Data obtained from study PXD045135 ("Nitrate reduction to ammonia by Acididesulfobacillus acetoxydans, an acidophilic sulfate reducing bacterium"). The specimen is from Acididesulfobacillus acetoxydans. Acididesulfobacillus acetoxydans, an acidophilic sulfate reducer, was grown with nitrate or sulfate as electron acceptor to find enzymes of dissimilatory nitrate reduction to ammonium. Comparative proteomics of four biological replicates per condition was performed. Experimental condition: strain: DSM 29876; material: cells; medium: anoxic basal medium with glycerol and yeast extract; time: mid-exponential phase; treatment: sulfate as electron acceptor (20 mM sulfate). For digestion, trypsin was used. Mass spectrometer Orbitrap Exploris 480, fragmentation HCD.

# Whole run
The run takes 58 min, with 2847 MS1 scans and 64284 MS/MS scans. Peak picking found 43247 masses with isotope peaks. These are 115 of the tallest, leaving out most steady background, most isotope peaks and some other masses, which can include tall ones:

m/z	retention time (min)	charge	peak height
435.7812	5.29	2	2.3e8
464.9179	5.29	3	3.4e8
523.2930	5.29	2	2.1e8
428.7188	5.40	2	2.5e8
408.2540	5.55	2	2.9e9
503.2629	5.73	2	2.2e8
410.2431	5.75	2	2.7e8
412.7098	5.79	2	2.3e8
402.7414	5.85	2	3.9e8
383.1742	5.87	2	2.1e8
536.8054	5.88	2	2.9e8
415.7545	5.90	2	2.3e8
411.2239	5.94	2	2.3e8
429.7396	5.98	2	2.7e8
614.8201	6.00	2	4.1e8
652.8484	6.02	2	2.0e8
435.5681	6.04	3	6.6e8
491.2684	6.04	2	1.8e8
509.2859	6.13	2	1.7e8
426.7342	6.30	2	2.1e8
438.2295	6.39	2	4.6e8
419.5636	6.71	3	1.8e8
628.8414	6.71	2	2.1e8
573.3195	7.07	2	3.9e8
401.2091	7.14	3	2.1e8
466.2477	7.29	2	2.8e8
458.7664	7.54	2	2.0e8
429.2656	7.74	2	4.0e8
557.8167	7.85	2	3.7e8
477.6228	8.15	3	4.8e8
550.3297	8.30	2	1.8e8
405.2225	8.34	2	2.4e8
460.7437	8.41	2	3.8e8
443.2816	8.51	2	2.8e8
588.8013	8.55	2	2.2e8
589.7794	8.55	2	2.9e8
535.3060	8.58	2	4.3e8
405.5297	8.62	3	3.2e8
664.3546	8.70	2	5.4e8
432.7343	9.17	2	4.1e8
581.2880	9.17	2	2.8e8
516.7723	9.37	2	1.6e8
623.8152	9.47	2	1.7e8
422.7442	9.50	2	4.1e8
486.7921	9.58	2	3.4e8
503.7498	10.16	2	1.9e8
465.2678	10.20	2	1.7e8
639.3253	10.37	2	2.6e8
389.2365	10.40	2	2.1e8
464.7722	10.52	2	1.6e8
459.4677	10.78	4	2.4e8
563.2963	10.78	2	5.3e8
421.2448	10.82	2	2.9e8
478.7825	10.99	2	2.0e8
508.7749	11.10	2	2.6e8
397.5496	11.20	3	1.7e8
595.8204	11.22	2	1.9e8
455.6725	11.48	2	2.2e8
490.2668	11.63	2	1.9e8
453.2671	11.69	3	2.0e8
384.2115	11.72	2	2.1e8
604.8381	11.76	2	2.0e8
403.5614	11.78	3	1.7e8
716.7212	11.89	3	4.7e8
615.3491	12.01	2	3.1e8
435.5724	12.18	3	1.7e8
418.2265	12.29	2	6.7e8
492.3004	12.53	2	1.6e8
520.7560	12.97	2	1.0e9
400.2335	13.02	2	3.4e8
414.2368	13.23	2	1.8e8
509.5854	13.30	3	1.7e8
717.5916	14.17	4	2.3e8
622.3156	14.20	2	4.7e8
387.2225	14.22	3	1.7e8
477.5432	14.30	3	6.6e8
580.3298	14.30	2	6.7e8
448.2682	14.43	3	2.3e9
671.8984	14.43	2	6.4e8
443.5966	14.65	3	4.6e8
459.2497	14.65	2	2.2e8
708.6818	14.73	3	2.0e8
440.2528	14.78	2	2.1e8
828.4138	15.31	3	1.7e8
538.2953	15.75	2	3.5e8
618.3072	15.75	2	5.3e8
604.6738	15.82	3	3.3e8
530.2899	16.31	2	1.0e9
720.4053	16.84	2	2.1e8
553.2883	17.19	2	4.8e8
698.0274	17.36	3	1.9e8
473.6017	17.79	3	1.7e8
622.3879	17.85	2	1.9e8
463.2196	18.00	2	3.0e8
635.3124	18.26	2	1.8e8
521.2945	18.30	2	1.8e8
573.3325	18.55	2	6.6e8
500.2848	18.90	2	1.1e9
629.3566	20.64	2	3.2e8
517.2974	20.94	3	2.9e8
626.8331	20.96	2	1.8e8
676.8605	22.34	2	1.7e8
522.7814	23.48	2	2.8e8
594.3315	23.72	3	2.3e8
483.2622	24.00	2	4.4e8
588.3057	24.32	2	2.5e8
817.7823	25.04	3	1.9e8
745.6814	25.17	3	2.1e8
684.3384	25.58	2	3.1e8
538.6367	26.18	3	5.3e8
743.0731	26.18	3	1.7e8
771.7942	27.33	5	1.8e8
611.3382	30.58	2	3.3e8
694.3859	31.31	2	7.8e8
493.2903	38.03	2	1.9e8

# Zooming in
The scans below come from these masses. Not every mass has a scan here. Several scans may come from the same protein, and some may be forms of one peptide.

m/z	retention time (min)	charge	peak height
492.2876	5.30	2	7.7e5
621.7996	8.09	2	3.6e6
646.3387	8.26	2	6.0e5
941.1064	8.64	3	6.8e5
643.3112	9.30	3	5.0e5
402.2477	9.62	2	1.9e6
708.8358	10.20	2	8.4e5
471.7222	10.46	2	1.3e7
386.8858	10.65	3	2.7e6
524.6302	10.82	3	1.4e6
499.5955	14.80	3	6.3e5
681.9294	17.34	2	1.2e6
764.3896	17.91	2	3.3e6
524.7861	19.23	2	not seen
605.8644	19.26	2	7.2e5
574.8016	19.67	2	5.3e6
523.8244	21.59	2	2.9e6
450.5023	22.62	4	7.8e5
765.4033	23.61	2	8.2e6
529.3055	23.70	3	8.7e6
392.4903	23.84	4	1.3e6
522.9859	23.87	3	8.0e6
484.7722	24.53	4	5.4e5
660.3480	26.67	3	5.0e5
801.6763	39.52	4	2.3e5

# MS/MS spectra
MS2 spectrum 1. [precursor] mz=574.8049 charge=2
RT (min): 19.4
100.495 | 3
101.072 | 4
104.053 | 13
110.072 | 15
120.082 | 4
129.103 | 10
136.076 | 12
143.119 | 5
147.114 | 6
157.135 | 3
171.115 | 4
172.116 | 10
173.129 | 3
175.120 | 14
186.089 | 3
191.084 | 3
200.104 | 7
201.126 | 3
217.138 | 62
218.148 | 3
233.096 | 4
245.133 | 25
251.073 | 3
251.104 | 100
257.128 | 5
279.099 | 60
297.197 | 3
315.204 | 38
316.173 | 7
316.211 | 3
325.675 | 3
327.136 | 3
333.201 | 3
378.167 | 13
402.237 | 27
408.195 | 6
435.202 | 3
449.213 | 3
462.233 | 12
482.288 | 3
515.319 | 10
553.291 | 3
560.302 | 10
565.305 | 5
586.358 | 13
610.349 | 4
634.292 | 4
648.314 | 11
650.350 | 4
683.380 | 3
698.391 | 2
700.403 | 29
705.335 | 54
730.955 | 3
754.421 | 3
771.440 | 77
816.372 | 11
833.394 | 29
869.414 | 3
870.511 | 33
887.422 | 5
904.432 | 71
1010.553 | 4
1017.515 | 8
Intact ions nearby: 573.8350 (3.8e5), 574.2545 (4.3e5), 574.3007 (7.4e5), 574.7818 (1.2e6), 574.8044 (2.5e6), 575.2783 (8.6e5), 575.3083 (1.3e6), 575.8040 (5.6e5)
Fragment assignments: 147.114 = y1+, 218.148 = y2+, 315.204 = y3+, 402.237 = y4+, 515.319 = y5+, 586.358 = y6+, 700.403 = y7+, 771.440 = y8+, 870.511 = y9+, 279.099 = b2+, 378.167 = b3+, 634.292 = b6+, 129.103 = y1-H2O+, 201.126 = y2-NH3+, 683.380 = y7-NH3+, 754.421 = y8-NH3+, 251.104 = a2+, 143.119 = internal VA-CO, 171.115 = internal VA, 186.089 = internal AN, 257.128 = internal ANA, 136.076 = imm. Y
Possible peptides:
1) DYVANALSPAK (prob. 99%)
Source protein: Transcription termination/antitermination protein NusA (nusA, A0A8S0X0F1)
Probable second peptide in the scan: MLAQGWSAER, 2+, precursor 574.78. Ions: 175.120 = y1+, 245.133 = b2+, 316.173 = b3+, 462.233 = y4+, 648.314 = y5+, 705.335 = y6+, 833.394 = y7+, 904.432 = y8+, 1017.515 = y9+

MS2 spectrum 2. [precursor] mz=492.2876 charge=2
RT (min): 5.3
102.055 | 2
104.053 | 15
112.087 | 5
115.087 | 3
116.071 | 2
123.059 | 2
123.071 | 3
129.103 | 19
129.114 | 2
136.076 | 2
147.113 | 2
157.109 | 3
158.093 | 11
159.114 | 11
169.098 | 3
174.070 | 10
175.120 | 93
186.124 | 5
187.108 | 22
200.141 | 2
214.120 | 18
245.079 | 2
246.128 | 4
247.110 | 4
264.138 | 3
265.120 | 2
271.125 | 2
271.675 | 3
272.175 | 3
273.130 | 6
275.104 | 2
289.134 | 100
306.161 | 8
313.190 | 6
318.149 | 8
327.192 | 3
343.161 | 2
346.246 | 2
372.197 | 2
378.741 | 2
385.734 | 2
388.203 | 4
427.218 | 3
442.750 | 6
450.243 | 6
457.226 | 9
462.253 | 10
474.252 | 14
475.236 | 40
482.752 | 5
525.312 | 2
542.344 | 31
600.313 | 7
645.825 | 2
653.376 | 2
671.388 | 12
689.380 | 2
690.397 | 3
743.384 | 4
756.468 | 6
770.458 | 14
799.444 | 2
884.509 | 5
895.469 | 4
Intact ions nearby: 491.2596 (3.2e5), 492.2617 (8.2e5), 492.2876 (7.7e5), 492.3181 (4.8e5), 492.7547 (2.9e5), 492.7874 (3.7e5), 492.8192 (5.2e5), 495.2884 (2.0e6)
Fragment assignments: 175.120 = y1+, 542.344 = y5+, 271.675 = y5++, 671.388 = y6+, 770.458 = y7+, 385.734 = y7++, 884.509 = y8+, 442.750 = y8++, 214.120 = b2+, 313.190 = b3+, 157.109 = y1-H2O+, 158.093 = y1-NH3+, 525.312 = y5-NH3+, 653.376 = y6-H2O+, 327.192 = y6-H2O++, 186.124 = a2+, 343.161 = internal NVE, 102.055 = imm. E, 112.087 = imm. R-NH3, 129.114 = imm. R
Possible peptides:
1) VNVEPAKAR (prob. 99%)
Source protein: ATP-dependent RNA helicase CshA (DEACI_0370, A0A8S0Y3W4)

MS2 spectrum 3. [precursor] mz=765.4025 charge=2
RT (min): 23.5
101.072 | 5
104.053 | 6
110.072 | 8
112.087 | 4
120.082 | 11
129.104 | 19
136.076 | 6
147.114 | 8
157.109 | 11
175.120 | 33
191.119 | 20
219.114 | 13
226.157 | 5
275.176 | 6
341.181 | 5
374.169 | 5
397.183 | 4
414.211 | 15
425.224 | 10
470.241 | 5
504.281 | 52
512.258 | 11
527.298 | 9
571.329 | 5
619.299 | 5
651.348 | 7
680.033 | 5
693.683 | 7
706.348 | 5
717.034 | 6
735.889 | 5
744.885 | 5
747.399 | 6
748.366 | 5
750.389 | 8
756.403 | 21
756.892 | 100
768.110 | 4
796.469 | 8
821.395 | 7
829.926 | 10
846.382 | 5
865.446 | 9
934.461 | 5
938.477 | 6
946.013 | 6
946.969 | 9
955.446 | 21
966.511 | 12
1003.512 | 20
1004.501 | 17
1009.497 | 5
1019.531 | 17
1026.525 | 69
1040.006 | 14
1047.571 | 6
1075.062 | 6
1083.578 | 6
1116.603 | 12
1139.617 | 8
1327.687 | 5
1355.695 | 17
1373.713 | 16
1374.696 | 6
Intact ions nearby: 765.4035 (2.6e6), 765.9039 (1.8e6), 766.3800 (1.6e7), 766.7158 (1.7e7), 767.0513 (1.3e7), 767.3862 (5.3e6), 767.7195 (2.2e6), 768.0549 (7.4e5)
Fragment assignments: 175.120 = y1+, 504.281 = y4+, 619.299 = y5+, 706.348 = y6+, 1003.512 = y9+, 1116.603 = y10+, 1373.713 = y12+, 414.211 = b3+, 527.298 = b4+, 1026.525 = b9+, 1139.617 = b10+, 1355.695 = b12+, 157.109 = y1-H2O+, 374.169 = y3-NH3+, 397.183 = b3-NH3+, 1009.497 = b9-NH3+, 1327.687 = a12+, 756.403 = p-H2O++, 756.892 = p-NH3++, 101.072 = imm. Q, 112.087 = imm. R-NH3
Possible peptides:
1) RQELPSLSDISER (prob. 99%)
Source protein: ATP-dependent RNA helicase CshA (DEACI_0370, A0A8S0Y3W4)

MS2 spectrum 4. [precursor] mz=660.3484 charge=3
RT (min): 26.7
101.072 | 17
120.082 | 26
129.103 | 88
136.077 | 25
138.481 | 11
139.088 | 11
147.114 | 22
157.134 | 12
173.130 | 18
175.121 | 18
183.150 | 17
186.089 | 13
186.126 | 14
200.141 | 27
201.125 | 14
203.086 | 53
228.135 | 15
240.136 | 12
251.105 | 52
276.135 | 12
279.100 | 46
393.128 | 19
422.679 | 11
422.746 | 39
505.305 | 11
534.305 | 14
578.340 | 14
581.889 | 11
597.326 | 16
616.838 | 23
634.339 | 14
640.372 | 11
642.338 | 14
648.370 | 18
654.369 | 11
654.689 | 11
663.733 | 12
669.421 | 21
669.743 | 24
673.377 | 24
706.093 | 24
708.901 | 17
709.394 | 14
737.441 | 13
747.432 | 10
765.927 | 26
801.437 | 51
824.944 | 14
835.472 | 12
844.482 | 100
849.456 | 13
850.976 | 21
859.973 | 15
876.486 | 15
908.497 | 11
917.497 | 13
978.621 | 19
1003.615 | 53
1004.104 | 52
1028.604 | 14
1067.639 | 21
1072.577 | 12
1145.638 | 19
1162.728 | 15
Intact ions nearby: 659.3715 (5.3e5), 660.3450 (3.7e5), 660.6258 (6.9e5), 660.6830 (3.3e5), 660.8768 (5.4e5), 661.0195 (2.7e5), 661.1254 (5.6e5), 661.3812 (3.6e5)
Fragment assignments: 175.121 = y1+, 534.305 = y4+, 849.456 = y7+, 1145.638 = y10+, 616.838 = y11++, 673.377 = y12++, 708.901 = y13++, 765.927 = y14++, 801.437 = y15++, 850.976 = y16++, 279.100 = b2+, 251.105 = a2+, 136.077 = imm. Y
Possible peptides:
1) DYVANALSPAKVTDVYPR (prob. 99%)
Source protein: Transcription termination/antitermination protein NusA (nusA, A0A8S0X0F1)

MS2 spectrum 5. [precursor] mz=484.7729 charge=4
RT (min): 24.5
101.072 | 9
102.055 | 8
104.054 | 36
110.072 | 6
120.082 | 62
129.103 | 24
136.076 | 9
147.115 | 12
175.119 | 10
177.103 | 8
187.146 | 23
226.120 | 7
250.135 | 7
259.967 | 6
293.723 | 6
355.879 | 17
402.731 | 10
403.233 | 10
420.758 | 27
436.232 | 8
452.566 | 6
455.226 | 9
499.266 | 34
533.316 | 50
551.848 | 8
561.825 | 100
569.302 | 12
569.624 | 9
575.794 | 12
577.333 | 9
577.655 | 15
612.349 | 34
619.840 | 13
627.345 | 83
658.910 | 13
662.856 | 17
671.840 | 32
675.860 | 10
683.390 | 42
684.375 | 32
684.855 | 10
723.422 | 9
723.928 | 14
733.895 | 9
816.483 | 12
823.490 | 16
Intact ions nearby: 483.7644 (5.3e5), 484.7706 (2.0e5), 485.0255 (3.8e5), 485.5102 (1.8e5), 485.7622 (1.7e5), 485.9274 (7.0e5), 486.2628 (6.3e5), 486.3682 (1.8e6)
Fragment assignments: 175.119 = y1+, 420.758 = y7++, 533.316 = y9++, 355.879 = y9+++, 561.825 = y10++, 627.345 = y11++, 662.856 = y12++, 499.266 = b4+, 250.135 = b4++, 612.349 = b5+, 683.390 = b6+, 436.232 = b8++, 823.490 = y7-NH3+, 101.072 = a1+, 226.120 = internal PQ, 102.055 = imm. E, 104.054 = imm. M
Possible peptides:
1) QRVDLAMGPQPERLLGR (prob. 90%)
Source protein: 4-hydroxybenzoate decarboxylase subunit C (DEACI_2493, A0A8S0WPC2)

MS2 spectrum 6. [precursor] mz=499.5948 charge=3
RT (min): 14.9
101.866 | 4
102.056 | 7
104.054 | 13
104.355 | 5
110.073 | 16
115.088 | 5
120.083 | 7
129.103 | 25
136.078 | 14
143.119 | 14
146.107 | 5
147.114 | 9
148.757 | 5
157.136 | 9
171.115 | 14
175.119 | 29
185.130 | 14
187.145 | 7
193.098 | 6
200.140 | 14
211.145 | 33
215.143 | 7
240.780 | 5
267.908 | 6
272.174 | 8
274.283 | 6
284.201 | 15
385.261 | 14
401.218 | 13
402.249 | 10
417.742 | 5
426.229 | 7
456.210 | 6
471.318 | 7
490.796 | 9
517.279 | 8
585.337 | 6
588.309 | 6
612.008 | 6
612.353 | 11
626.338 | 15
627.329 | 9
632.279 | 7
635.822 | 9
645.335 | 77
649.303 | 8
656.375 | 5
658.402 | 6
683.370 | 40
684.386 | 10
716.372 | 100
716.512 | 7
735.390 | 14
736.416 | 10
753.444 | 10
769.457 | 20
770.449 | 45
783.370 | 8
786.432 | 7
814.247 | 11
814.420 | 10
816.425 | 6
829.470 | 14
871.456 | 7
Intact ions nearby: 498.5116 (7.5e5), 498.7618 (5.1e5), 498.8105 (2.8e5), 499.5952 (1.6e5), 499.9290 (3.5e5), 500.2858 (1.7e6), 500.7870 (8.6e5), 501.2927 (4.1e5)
Fragment assignments: 175.119 = y1+, 401.218 = y3+, 626.338 = y5+, 612.353 = b5+, 683.370 = b6+, 814.420 = b7+, 871.456 = b8+, 588.309 = b11-H2O++, 786.432 = a7+, 102.056 = imm. E, 104.054 = imm. M
Possible peptides:
1) QRVDLAMGPQPER (prob. 95%)
Source protein: 4-hydroxybenzoate decarboxylase subunit C (DEACI_2493, A0A8S0WPC2)
Probable second peptide in the scan: GLIAGADVQR, 2+, precursor 500.29. Ions: 171.115 = b2+, 284.201 = b3+, 402.249 = y3+, 517.279 = y4+, 645.335 = y6+, 716.372 = y7+

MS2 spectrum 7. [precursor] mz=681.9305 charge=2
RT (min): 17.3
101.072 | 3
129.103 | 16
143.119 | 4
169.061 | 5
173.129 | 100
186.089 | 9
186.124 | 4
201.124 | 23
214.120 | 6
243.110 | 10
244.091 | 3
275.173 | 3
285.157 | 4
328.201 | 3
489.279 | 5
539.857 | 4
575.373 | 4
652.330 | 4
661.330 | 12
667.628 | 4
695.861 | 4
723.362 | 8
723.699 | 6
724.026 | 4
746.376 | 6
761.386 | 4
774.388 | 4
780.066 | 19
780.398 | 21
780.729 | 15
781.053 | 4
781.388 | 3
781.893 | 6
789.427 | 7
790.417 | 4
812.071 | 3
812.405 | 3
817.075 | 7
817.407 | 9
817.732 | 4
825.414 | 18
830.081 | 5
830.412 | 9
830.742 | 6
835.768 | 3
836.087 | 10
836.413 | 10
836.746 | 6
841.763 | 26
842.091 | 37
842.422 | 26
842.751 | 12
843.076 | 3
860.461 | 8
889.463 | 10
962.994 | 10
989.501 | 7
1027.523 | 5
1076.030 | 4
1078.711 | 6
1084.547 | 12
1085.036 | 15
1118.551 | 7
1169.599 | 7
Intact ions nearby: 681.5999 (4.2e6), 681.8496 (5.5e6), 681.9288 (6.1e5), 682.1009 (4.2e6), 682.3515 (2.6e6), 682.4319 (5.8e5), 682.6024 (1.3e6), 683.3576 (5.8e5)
Fragment assignments: 1078.711 = y10+, 539.857 = y10++, 575.373 = y11++, 214.120 = b2+, 285.157 = b3+, 129.103 = y1-H2O+, 186.124 = a2+, 101.072 = imm. Q
Possible peptides:
1) NVAPVKAPVLQVK (prob. 60%)
2) something else (prob. 40%)
Source protein: 4-hydroxybenzoate decarboxylase subunit C (DEACI_2493, A0A8S0WPC2), if the peptide is right

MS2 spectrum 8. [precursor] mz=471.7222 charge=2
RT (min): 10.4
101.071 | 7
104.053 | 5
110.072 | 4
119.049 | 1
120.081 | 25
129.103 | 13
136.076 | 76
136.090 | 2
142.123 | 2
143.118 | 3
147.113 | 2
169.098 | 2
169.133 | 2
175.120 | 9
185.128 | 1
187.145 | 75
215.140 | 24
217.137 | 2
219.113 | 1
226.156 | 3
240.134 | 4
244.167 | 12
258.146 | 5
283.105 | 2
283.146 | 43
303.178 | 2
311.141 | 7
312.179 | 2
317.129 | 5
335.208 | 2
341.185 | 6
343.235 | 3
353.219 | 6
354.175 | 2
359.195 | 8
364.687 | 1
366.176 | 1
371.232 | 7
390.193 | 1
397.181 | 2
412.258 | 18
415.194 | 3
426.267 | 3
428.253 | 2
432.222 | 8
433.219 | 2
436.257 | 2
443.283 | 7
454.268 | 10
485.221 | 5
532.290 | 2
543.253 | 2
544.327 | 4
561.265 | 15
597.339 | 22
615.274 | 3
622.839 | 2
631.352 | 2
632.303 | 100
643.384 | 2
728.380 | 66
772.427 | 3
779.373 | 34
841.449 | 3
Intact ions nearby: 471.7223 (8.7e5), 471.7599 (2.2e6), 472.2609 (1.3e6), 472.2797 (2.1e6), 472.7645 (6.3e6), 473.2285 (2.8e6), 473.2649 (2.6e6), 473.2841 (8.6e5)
Fragment assignments: 175.120 = y1+, 432.222 = y3+, 561.265 = y4+, 632.303 = y5+, 779.373 = y6+, 390.193 = y6++, 311.141 = b2+, 415.194 = y3-NH3+, 543.253 = y4-H2O+, 615.274 = y5-NH3+, 283.146 = a2+, 219.113 = internal FA, 101.071 = imm. Q, 120.081 = imm. F, 136.076 = imm. Y
Possible peptides:
1) YFAEQER (prob. 99%)
Source protein: Transcription termination/antitermination protein NusA (nusA, A0A8S0X0F1)

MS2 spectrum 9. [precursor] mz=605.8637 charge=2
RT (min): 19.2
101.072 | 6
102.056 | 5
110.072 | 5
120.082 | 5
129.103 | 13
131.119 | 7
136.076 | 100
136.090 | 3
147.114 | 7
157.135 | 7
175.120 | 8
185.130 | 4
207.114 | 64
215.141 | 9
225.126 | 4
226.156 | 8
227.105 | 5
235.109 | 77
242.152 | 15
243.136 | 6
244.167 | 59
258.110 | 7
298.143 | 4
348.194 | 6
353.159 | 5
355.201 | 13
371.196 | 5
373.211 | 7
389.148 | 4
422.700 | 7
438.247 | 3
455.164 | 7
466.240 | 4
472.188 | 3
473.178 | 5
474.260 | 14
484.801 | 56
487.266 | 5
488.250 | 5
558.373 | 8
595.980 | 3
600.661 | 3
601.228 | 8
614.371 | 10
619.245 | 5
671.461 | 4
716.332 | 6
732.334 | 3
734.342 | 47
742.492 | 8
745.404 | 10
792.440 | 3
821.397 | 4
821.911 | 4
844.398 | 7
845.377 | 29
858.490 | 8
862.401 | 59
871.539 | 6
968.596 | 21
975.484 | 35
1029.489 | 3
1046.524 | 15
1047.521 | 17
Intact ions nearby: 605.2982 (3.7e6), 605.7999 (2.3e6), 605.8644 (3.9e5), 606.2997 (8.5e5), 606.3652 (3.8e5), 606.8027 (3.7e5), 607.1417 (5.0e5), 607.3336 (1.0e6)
Fragment assignments: 175.120 = y1+, 558.373 = y5+, 671.461 = y6+, 742.492 = y7+, 871.539 = y8+, 968.596 = y9+, 484.801 = y9++, 243.136 = b2+, 225.126 = b2-H2O+, 215.141 = a2+, 102.056 = imm. E
Possible peptides:
1) LEPEALALAKR (prob. 90%)
Source protein: DGC (DEACI_1462, A0A8S0WYJ3)
Probable second peptide in the scan: YAIQEMTEPK, 2+, precursor 605.30. Ions: 147.114 = y1+, 235.109 = b2+, 244.167 = y2+, 348.194 = b3+, 373.211 = y3+, 474.260 = y4+, 734.342 = y6+, 862.401 = y7+, 975.484 = y8+, 1046.524 = y9+

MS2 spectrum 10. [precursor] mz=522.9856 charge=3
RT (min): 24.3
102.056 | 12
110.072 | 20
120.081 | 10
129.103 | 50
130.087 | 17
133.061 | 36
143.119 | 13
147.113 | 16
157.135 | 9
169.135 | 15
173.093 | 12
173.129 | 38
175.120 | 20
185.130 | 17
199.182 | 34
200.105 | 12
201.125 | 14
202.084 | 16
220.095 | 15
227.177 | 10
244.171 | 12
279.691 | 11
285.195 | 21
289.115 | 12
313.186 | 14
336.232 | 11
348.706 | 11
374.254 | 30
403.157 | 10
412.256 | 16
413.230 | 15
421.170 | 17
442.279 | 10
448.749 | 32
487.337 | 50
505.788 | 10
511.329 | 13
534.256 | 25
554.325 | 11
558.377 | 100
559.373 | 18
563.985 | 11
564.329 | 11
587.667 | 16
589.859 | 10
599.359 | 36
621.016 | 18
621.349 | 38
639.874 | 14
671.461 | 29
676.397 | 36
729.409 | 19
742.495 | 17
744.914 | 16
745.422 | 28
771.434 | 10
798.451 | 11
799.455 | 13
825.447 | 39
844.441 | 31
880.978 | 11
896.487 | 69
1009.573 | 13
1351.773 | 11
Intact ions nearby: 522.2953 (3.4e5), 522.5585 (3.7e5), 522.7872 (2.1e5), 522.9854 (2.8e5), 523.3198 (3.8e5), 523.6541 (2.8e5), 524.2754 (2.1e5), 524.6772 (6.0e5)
Against scan 9, this peptide measures about 356.22 Da heavier. Shared peaks include that scan's y1+, y5+, y6+ and y7+. Moved by the same mass: scan 9's b2+ to 599.359 (b5+ here).
Fragment assignments: 175.120 = y1+, 374.254 = y3+, 487.337 = y4+, 244.171 = y4++, 558.377 = y5+, 279.691 = y5++, 671.461 = y6+, 336.232 = y6++, 742.495 = y7+, 201.125 = b2+, 599.359 = b5+, 348.706 = b6++, 825.447 = b7+, 413.230 = b7++, 896.487 = b8+, 448.749 = b8++, 1009.573 = b9+, 173.129 = a2+, 157.135 = internal AL-CO, 185.130 = internal AL, 102.056 = imm. E
Possible peptides:
1) SLRLEPEALALAKR (prob. 99%)
Source protein: DGC (DEACI_1462, A0A8S0WYJ3)

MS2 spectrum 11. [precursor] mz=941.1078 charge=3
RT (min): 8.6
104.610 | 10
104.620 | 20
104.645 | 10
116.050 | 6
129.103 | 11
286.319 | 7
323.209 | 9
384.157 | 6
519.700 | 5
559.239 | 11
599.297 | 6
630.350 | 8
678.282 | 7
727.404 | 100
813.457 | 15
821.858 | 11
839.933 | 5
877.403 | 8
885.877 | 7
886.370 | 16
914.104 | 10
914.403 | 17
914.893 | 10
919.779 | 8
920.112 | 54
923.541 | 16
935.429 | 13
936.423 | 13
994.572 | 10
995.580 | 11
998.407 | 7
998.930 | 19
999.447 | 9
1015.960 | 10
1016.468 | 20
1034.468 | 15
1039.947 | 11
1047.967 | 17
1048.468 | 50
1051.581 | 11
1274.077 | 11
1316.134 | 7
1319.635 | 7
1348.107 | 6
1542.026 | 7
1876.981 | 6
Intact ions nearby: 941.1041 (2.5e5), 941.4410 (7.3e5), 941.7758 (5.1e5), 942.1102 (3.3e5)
Fragment assignments: 630.350 = y5+, 727.404 = y6+, 994.572 = y9+, 1051.581 = y10+, 559.239 = b5+, 678.282 = b12++, 885.877 = b16++, 998.407 = b19++, 1047.967 = b20++, 129.103 = y1-H2O+, 919.779 = p-CH4SO+++, 935.429 = p-NH3+++, 323.209 = internal PPK, 995.580 = y9+ isotope
Possible peptides:
1) KGEEDYRSEGGM(+15.99)TGQEGPAVPPKEEK (prob. 90%)
Source protein: Transcription termination/antitermination protein NusA (nusA, A0A8S0X0F1)

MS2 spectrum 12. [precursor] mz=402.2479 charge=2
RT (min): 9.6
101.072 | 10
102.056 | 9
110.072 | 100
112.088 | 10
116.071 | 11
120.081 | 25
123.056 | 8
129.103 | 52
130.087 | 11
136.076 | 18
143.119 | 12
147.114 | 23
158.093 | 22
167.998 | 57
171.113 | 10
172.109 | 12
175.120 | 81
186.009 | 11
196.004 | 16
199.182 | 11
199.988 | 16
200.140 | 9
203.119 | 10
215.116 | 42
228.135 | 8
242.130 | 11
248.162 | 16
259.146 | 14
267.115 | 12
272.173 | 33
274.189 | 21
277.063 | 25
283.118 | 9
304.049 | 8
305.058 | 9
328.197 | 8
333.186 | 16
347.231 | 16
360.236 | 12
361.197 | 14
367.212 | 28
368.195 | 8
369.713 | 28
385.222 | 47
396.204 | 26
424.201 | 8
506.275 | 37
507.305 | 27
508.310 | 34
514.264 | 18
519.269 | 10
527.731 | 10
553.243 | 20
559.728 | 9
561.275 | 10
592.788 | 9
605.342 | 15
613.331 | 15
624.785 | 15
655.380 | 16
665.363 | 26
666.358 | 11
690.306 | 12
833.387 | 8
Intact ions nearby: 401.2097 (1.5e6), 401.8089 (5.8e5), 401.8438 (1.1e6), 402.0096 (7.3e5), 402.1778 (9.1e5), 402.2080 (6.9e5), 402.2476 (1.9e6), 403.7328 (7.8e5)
Fragment assignments: no assignments
Possible peptides: none found

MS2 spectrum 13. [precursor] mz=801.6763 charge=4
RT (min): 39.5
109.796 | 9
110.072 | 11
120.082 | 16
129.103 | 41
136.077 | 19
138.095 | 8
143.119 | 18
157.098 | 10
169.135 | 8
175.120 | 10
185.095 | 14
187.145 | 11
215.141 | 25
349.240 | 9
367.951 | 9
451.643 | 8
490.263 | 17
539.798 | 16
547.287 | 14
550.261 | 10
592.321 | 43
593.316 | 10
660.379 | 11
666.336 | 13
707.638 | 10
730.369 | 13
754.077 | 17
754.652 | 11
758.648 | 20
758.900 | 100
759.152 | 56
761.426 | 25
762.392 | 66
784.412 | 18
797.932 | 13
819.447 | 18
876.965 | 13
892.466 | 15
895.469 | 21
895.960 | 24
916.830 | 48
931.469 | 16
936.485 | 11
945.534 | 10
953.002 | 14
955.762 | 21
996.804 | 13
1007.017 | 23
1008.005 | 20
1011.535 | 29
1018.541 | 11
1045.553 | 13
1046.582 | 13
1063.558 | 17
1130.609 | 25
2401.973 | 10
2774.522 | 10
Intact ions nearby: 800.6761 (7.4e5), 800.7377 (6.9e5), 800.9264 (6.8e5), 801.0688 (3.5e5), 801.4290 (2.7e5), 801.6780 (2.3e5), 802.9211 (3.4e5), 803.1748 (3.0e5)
Fragment assignments: 175.120 = y1+, 592.321 = y10++, 762.392 = y13++, 1007.017 = y17++, 1063.558 = y18++, 759.152 = y26++++, 490.263 = b9++, 539.798 = b10++, 784.412 = b14++, 593.316 = b16+++, 143.119 = a2+, 110.072 = imm. H, 120.082 = imm. F, 136.077 = imm. Y
Possible peptides:
1) GLDIDKVTHVINFDIPQDPEGYVHRIGR (prob. 90%)
Source protein: ATP-dependent RNA helicase CshA (DEACI_0370, A0A8S0Y3W4)

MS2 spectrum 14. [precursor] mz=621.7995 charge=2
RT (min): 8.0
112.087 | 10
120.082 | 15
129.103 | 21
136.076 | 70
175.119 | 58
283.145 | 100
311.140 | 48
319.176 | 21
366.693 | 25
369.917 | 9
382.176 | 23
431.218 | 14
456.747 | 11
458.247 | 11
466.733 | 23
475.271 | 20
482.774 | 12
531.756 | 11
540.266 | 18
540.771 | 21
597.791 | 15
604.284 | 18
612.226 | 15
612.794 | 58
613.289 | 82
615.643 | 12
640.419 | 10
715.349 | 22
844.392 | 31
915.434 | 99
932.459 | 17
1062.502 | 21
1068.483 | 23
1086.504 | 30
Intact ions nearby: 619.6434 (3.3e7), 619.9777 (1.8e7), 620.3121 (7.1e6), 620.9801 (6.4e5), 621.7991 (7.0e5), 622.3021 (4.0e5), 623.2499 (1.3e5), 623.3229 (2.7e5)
Against scan 8, this peptide measures about 300.15 Da heavier. Recurring here: that scan's b2+ and y1+. Moved by the same mass, divided by the ion's charge: scan 8's y5+ to 932.459 (y8+ here), y6++ to 540.266 (y9++ here).
Fragment assignments: 175.119 = y1+, 319.176 = y3+, 475.271 = y4+, 366.693 = y6++, 431.218 = y7++, 932.459 = y8+, 466.733 = y8++, 540.266 = y9++, 311.140 = b2+, 382.176 = b3+, 1068.483 = b9+, 458.247 = y4-NH3+, 715.349 = y6-NH3+, 844.392 = y7-NH3+, 915.434 = y8-NH3+, 1062.502 = y9-NH3+, 531.756 = y9-NH3++, 283.145 = a2+, 612.794 = p-H2O++, 613.289 = p-NH3++, 112.087 = imm. R-NH3, 120.082 = imm. F, 136.076 = imm. Y, 540.771 = y9++ isotope
Possible peptides:
1) YFAEQERGSR (prob. 99%)
Source protein: Transcription termination/antitermination protein NusA (nusA, A0A8S0X0F1)

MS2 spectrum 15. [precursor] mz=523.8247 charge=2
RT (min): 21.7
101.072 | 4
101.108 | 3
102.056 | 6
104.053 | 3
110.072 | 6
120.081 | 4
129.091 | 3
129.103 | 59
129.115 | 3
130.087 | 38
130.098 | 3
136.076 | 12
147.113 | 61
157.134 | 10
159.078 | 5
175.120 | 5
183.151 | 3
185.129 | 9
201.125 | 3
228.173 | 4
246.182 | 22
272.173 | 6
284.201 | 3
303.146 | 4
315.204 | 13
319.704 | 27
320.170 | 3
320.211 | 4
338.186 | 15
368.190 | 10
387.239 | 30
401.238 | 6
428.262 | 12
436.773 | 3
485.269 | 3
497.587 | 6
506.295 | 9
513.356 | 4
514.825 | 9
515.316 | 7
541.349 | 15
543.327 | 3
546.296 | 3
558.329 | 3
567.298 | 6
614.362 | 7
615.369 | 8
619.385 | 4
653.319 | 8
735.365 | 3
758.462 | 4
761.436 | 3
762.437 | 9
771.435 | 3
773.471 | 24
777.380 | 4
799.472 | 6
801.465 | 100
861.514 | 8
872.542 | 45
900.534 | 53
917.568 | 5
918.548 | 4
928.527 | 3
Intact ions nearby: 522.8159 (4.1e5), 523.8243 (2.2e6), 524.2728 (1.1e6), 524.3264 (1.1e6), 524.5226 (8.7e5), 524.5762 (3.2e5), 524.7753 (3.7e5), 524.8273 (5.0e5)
Fragment assignments: 147.113 = y1+, 246.182 = y2+, 506.295 = y4+, 619.385 = y5+, 159.078 = b2+, 428.262 = b4+, 541.349 = b5+, 319.704 = b6++, 801.465 = b7+, 401.238 = b7++, 900.534 = b8+, 129.103 = y1-H2O+, 130.087 = y1-NH3+, 228.173 = y2-H2O+, 758.462 = y6-NH3+, 513.356 = a5+, 773.471 = a7+, 872.542 = a8+, 514.825 = p-H2O++, 515.316 = p-NH3++, 101.108 = imm. K, 129.115 = imm. R, 136.076 = imm. Y
Possible peptides:
1) GTLRLPYVK (prob. 99%)
Source protein: ATP-dependent RNA helicase CshA (DEACI_0370, A0A8S0Y3W4)

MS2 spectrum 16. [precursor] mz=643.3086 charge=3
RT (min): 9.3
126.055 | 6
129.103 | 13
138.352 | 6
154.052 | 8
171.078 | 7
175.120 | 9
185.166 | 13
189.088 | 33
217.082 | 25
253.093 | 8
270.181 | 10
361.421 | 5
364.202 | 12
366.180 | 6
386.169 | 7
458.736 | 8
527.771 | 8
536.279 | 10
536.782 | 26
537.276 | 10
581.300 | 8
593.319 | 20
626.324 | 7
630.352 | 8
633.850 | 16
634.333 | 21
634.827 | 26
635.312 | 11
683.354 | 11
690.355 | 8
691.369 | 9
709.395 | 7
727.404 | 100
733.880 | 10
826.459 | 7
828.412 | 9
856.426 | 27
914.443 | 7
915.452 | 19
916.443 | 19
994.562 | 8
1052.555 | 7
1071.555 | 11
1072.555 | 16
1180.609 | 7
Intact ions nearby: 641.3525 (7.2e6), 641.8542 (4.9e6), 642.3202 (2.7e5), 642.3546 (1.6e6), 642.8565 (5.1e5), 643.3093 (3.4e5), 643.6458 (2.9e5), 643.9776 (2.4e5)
Against scan 11, this peptide measures about 893.40 Da lighter. Recurring here: scan 11's y5+, y6+ and y9+.
Fragment assignments: 630.352 = y5+, 727.404 = y6+, 364.202 = y6++, 826.459 = y7+, 994.562 = y9+, 1180.609 = y11+, 683.354 = y13++, 733.880 = y14++, 856.426 = y17++, 217.082 = b2+, 129.103 = y1-H2O+, 709.395 = y6-H2O+, 189.088 = a2+
Possible peptides:
1) SEGGMTGQEGPAVPPKEEK (prob. 90%)
Source protein: Transcription termination/antitermination protein NusA (nusA, A0A8S0X0F1)

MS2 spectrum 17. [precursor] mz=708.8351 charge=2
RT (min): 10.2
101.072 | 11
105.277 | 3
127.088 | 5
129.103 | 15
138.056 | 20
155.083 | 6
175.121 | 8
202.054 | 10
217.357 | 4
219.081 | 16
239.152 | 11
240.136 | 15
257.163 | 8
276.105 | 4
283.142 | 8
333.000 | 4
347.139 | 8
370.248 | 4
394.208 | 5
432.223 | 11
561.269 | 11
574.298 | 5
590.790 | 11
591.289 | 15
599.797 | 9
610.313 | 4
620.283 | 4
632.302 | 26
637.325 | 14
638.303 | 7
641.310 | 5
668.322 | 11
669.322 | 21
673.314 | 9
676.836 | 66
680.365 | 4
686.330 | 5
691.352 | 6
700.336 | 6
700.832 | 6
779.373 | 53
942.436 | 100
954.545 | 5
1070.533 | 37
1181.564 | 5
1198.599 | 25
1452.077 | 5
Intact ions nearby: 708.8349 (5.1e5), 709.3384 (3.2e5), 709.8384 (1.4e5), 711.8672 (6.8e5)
Compared with scan 8, the neutral mass is about 474.23 Da heavier. Shared peaks include that scan's y1+, y3+, y4+, y5+ and y6+.
Fragment assignments: 175.121 = y1+, 432.223 = y3+, 561.269 = y4+, 632.302 = y5+, 779.373 = y6+, 942.436 = y7+, 1070.533 = y8+, 1198.599 = y9+, 599.797 = y9++, 673.314 = y10++, 219.081 = b2+, 347.139 = b3+, 638.303 = b5+, 1181.564 = y9-NH3+, 590.790 = y9-H2O++, 591.289 = y9-NH3++, 155.083 = b2-CH4SO+, 283.142 = b3-CH4SO+, 574.298 = b5-CH4SO+, 620.283 = b5-H2O+, 676.836 = p-CH4SO++, 700.336 = p-NH3++, 257.163 = internal QK, 276.105 = internal M(+15.99)Q, 101.072 = imm. Q, 700.832 = p-NH3++ isotope
Possible peptides:
1) AM(+15.99)QKYFAEQER (prob. 99%)
Source protein: Transcription termination/antitermination protein NusA (nusA, A0A8S0X0F1)

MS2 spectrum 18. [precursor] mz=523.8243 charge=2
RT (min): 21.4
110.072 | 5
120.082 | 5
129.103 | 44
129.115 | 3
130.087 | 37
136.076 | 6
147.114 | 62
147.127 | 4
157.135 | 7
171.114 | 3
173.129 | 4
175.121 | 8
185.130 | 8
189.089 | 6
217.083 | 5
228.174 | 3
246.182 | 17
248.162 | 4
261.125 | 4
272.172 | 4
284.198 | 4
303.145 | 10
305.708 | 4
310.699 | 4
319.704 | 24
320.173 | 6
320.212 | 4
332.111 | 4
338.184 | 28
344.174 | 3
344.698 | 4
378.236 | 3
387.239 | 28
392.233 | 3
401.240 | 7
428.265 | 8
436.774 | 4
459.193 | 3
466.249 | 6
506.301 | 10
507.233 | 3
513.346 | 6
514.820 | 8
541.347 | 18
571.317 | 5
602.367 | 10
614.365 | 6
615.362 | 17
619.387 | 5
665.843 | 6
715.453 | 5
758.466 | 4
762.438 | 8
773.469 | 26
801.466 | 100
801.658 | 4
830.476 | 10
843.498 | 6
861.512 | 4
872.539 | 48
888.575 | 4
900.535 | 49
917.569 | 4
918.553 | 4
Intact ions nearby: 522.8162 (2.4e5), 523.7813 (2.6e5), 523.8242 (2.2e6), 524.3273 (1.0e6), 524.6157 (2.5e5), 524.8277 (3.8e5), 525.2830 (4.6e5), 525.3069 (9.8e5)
Same precursor as scan 15 and at about the same time. The peaks in common include that scan's b6++, b7+, b7++, b8+, y1+, y2+, y4+ and y5+.
Fragment assignments: 147.114 = y1+, 246.182 = y2+, 506.301 = y4+, 619.387 = y5+, 888.575 = y7+, 428.265 = b4+, 541.347 = b5+, 319.704 = b6++, 801.466 = b7+, 401.240 = b7++, 900.535 = b8+, 129.103 = y1-H2O+, 130.087 = y1-NH3+, 758.466 = y6-NH3+, 310.699 = b6-H2O++, 392.233 = b7-H2O++, 773.469 = a7+, 872.539 = a8+, 514.820 = p-H2O++, 261.125 = internal PY, 129.115 = imm. R, 136.076 = imm. Y
Possible peptides:
1) GTLRLPYVK (prob. 99%)
Source protein: ATP-dependent RNA helicase CshA (DEACI_0370, A0A8S0Y3W4)
Probable second peptide in the scan: SEDISQLVR, 2+, precursor 523.78. Ions: 175.121 = y1+, 217.083 = b2+, 332.111 = b3+, 602.367 = y5+, 715.453 = y6+, 830.476 = y7+

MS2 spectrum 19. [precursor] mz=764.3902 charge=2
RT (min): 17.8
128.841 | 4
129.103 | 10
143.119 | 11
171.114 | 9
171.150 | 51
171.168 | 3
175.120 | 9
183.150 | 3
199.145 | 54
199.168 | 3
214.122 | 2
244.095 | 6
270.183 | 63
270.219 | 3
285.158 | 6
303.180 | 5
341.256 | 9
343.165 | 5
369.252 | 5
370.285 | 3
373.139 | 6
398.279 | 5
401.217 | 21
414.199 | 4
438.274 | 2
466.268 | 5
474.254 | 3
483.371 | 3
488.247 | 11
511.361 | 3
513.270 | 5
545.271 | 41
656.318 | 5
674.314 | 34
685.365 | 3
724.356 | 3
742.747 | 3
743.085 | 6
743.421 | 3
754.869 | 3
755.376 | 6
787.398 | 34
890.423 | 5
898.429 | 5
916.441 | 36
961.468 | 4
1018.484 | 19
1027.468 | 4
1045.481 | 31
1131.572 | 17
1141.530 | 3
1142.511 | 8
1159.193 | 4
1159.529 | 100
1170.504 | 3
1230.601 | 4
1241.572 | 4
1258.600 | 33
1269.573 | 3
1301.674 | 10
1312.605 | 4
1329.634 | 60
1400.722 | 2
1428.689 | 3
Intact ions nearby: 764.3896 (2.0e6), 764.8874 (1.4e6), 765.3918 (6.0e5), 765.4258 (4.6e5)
Fragment assignments: 175.120 = y1+, 401.217 = y3+, 488.247 = y4+, 545.271 = y5+, 674.314 = y6+, 787.398 = y7+, 916.441 = y8+, 1045.481 = y9+, 1159.529 = y10+, 1258.600 = y11+, 1329.634 = y12+, 199.145 = b2+, 270.183 = b3+, 369.252 = b4+, 898.429 = y8-H2O+, 1027.468 = y9-H2O+, 1142.511 = y10-NH3+, 1241.572 = y11-NH3+, 1312.605 = y12-NH3+, 656.318 = y12-H2O++, 466.268 = b5-NH3+, 724.356 = b7-NH3+, 171.150 = a2+, 341.256 = a4+, 143.119 = internal VA-CO, 171.114 = internal VA, 214.122 = internal VN, 244.095 = internal NE, 285.158 = internal AVN, 343.165 = internal VNE, 373.139 = internal NEE, 414.199 = internal AVNE
Possible peptides:
1) VVAVNEELEGSPER (prob. 99%)
Source protein: DGC (DEACI_1462, A0A8S0WYJ3)
Probable second peptide in the scan: KVAVLGAGNVAMDGAR, 2+, precursor 764.92. Ions: 303.180 = y3+, 398.279 = b4+, 511.361 = b5+, 890.423 = y9+, 1018.484 = y11+, 1301.674 = y14+

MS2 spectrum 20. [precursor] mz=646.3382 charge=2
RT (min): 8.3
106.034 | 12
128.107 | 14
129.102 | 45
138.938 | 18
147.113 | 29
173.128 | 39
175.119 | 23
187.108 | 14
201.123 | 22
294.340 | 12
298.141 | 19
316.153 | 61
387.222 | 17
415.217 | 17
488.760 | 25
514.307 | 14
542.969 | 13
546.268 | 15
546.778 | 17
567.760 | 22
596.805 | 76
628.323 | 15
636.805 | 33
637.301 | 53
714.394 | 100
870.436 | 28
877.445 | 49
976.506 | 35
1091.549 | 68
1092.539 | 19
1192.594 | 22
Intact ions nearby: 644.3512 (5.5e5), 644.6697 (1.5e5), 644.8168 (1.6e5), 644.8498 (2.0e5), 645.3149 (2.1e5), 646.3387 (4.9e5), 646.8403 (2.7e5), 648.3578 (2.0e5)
Fragment assignments: 147.113 = y1+, 714.394 = y6+, 877.445 = y7+, 976.506 = y8+, 488.760 = y8++, 1091.549 = y9+, 546.268 = y9++, 1192.594 = y10+, 596.805 = y10++, 201.123 = b2+, 316.153 = b3+, 415.217 = b4+, 129.102 = y1-H2O+, 298.141 = b3-H2O+, 173.128 = a2+, 387.222 = a4+
Possible peptides:
1) VTDVYPRANEK (prob. 99%)
Source protein: Transcription termination/antitermination protein NusA (nusA, A0A8S0X0F1)

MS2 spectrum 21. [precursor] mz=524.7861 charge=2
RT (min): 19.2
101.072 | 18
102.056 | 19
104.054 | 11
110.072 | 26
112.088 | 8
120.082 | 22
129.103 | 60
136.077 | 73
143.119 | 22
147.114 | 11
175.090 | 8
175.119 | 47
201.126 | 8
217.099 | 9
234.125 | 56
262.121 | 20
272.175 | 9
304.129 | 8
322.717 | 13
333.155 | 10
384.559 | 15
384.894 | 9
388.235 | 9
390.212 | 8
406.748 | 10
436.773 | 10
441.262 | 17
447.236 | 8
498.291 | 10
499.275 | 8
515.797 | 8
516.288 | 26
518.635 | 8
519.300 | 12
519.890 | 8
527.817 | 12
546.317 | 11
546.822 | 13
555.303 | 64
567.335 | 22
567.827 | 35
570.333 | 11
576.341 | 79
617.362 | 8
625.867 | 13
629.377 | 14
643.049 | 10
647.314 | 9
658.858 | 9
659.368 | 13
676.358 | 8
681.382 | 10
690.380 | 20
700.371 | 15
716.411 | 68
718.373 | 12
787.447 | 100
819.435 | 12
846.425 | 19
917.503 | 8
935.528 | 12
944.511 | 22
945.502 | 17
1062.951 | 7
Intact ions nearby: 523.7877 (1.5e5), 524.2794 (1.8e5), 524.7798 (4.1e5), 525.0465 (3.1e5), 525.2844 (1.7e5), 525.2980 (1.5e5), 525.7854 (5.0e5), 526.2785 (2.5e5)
Fragment assignments: 175.119 = y1+, 388.235 = y3+, 516.288 = y4+, 629.377 = y5+, 716.411 = y6+, 787.447 = y7+, 262.121 = b2+, 333.155 = b3+, 499.275 = y4-NH3+, 917.503 = y8-NH3+, 234.125 = a2+, 101.072 = imm. Q, 112.088 = imm. R-NH3, 120.082 = imm. F
Possible peptides:
1) NFASLQNVR (prob. 99%)
Source protein: Transcription termination/antitermination protein NusA (nusA, A0A8S0X0F1)
Probable second peptide in the scan: RVGGANYQVPIEVRPERR, 4+, precursor 524.79. Ions: 441.262 = b5+, 555.303 = b6+, 718.373 = b7+, 846.425 = b8+, 945.502 = b9+

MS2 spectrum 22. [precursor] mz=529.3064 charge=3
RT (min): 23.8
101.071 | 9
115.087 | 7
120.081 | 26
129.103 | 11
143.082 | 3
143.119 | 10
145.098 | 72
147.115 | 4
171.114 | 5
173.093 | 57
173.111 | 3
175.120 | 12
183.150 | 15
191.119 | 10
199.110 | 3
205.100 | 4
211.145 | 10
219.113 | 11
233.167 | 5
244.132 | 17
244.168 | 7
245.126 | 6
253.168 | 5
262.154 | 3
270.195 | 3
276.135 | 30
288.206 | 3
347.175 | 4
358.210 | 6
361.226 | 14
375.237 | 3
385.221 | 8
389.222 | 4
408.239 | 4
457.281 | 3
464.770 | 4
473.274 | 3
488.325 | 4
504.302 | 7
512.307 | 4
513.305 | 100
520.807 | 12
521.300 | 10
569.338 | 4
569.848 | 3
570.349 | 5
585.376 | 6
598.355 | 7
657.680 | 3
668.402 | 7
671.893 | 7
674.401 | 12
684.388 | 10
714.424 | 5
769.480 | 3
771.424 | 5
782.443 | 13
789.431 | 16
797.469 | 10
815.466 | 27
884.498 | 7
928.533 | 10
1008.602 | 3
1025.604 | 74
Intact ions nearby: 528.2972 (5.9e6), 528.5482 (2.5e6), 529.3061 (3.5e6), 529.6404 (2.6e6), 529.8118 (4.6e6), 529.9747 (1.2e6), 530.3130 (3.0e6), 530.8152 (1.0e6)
Fragment assignments: 147.115 = y1+, 244.168 = y2+, 358.210 = y3+, 457.281 = y4+, 585.376 = y5+, 714.424 = y6+, 815.466 = y7+, 408.239 = y7++, 928.533 = y8+, 464.770 = y8++, 1025.604 = y9+, 513.305 = y9++, 569.848 = y10++, 598.355 = y11++, 671.893 = y12++, 173.093 = b2+, 244.132 = b3+, 129.103 = y1-H2O+, 504.302 = y9-H2O++, 145.098 = a2+, 115.087 = internal AA-CO, 143.082 = internal AA, 143.119 = internal GI-CO, 171.114 = internal GI, 183.150 = internal IP-CO, 191.119 = internal AF-CO, 205.100 = internal FG, 211.145 = internal IP, 219.113 = internal AF, 276.135 = internal AFG, 347.175 = internal AAFG, 389.222 = internal AFGI, 668.402 = internal PITEKV, 120.081 = imm. F
Possible peptides:
1) TAAFGIPITEKVNPK (prob. 99%)
Source protein: ATP-dependent RNA helicase CshA (DEACI_0370, A0A8S0Y3W4)
Probable second peptide in the scan: LRDWLISR, 2+, precursor 529.81. Ions: 175.120 = y1+, 262.154 = y2+, 270.195 = b2+, 375.237 = y3+, 385.221 = b3+, 488.325 = y4+, 674.401 = y5+, 684.388 = b5+, 789.431 = y6+, 797.469 = b6+, 884.498 = b7+

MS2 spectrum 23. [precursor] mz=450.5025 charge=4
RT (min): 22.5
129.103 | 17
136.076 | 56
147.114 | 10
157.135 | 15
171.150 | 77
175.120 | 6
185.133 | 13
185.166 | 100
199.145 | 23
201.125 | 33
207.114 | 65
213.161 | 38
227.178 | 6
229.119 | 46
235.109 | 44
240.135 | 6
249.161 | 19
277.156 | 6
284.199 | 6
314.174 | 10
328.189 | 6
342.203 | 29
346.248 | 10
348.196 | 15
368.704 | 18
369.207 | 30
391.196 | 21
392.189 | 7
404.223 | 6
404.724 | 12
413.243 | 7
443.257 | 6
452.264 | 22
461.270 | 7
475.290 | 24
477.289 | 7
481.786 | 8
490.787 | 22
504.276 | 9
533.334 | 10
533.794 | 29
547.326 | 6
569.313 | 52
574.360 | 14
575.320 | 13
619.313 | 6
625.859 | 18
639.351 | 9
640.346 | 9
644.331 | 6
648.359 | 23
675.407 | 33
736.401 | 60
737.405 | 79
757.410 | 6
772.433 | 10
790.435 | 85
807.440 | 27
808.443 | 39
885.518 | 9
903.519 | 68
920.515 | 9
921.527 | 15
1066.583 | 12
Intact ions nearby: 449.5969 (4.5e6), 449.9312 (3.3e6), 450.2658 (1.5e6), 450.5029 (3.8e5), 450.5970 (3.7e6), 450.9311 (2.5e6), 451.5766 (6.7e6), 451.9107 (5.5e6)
Against scan 3, the neutral mass is about 269.19 Da heavier. Shared peaks include that scan's y1+, y4+ and y5+.
Fragment assignments: 175.120 = y1+, 391.196 = y3+, 504.276 = y4+, 619.313 = y5+, 342.203 = b5++, 490.787 = b8++, 547.326 = b9++, 648.359 = b11++, 481.786 = b8-H2O++, 639.351 = b11-H2O++
Possible peptides:
1) IRRQELPSLSDISER (prob. 90%)
Source protein: ATP-dependent RNA helicase CshA (DEACI_0370, A0A8S0Y3W4)
Probable second peptide in the scan: VLAYLDTVEKAK, 3+, precursor 450.60. Ions: 147.114 = y1+, 213.161 = b2+, 284.199 = b3+, 346.248 = y3+, 475.290 = y4+, 574.360 = y5+, 675.407 = y6+, 790.435 = y7+, 903.519 = y8+, 1066.583 = y9+

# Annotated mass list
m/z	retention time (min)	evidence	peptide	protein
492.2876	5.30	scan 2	VNVEPAKAR	ATP-dependent RNA helicase CshA (A0A8S0Y3W4)
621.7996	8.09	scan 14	YFAEQERGSR	nusA
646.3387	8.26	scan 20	VTDVYPRANEK	nusA
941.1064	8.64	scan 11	KGEEDYRSEGGM(+15.99)TGQEGPAVPPKEEK	nusA
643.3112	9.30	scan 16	SEGGMTGQEGPAVPPKEEK	nusA
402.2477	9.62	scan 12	not assigned	-
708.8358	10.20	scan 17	AM(+15.99)QKYFAEQER	nusA
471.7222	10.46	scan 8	YFAEQER	nusA
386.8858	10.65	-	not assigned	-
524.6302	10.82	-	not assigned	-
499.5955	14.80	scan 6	QRVDLAMGPQPER	4-hydroxybenzoate decarboxylase subunit C (A0A8S0WPC2)
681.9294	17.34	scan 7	NVAPVKAPVLQVK (uncertain)	4-hydroxybenzoate decarboxylase subunit C (A0A8S0WPC2), if the peptide is right
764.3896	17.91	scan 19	VVAVNEELEGSPER	DGC (A0A8S0WYJ3)
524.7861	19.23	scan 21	NFASLQNVR	nusA
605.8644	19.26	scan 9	LEPEALALAKR	DGC (A0A8S0WYJ3)
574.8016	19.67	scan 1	DYVANALSPAK	nusA
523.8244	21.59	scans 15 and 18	GTLRLPYVK	ATP-dependent RNA helicase CshA (A0A8S0Y3W4)
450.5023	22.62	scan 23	IRRQELPSLSDISER	ATP-dependent RNA helicase CshA (A0A8S0Y3W4)
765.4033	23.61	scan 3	RQELPSLSDISER	ATP-dependent RNA helicase CshA (A0A8S0Y3W4)
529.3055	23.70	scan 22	TAAFGIPITEKVNPK	ATP-dependent RNA helicase CshA (A0A8S0Y3W4)
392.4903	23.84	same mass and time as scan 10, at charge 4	SLRLEPEALALAKR	DGC (A0A8S0WYJ3)
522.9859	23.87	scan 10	SLRLEPEALALAKR	DGC (A0A8S0WYJ3)
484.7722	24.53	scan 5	QRVDLAMGPQPERLLGR	4-hydroxybenzoate decarboxylase subunit C (A0A8S0WPC2)
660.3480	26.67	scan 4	DYVANALSPAKVTDVYPR	nusA
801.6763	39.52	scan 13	GLDIDKVTHVINFDIPQDPEGYVHRIGR	ATP-dependent RNA helicase CshA (A0A8S0Y3W4)

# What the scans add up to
- Scans 1, 4, 8, 11, 14, 16, 17, 20 and 21: 9 peptides of Transcription termination/antitermination protein NusA (nusA, A0A8S0X0F1). These scans cover residues 38-46, 281-302, 583-608 and 615-628 of its 636 residues.
- Scans 2, 3, 13, 15, 18, 22 and 23: 6 peptides of ATP-dependent RNA helicase CshA (DEACI_0370, A0A8S0Y3W4). These scans cover residues 58-72, 143-151, 309-336, 369-383 and 523-531 of its 531 residues.
- Scans 5 and 6: 2 peptides of 4-hydroxybenzoate decarboxylase subunit C (DEACI_2493, A0A8S0WPC2). These scans cover residues 67-83 of its 595 residues. Scan 7 may belong here too.
- Scans 9, 10 and 19: 3 peptides of DGC (DEACI_1462, A0A8S0WYJ3). These scans cover residues 100-113 and 241-254 of its 299 residues.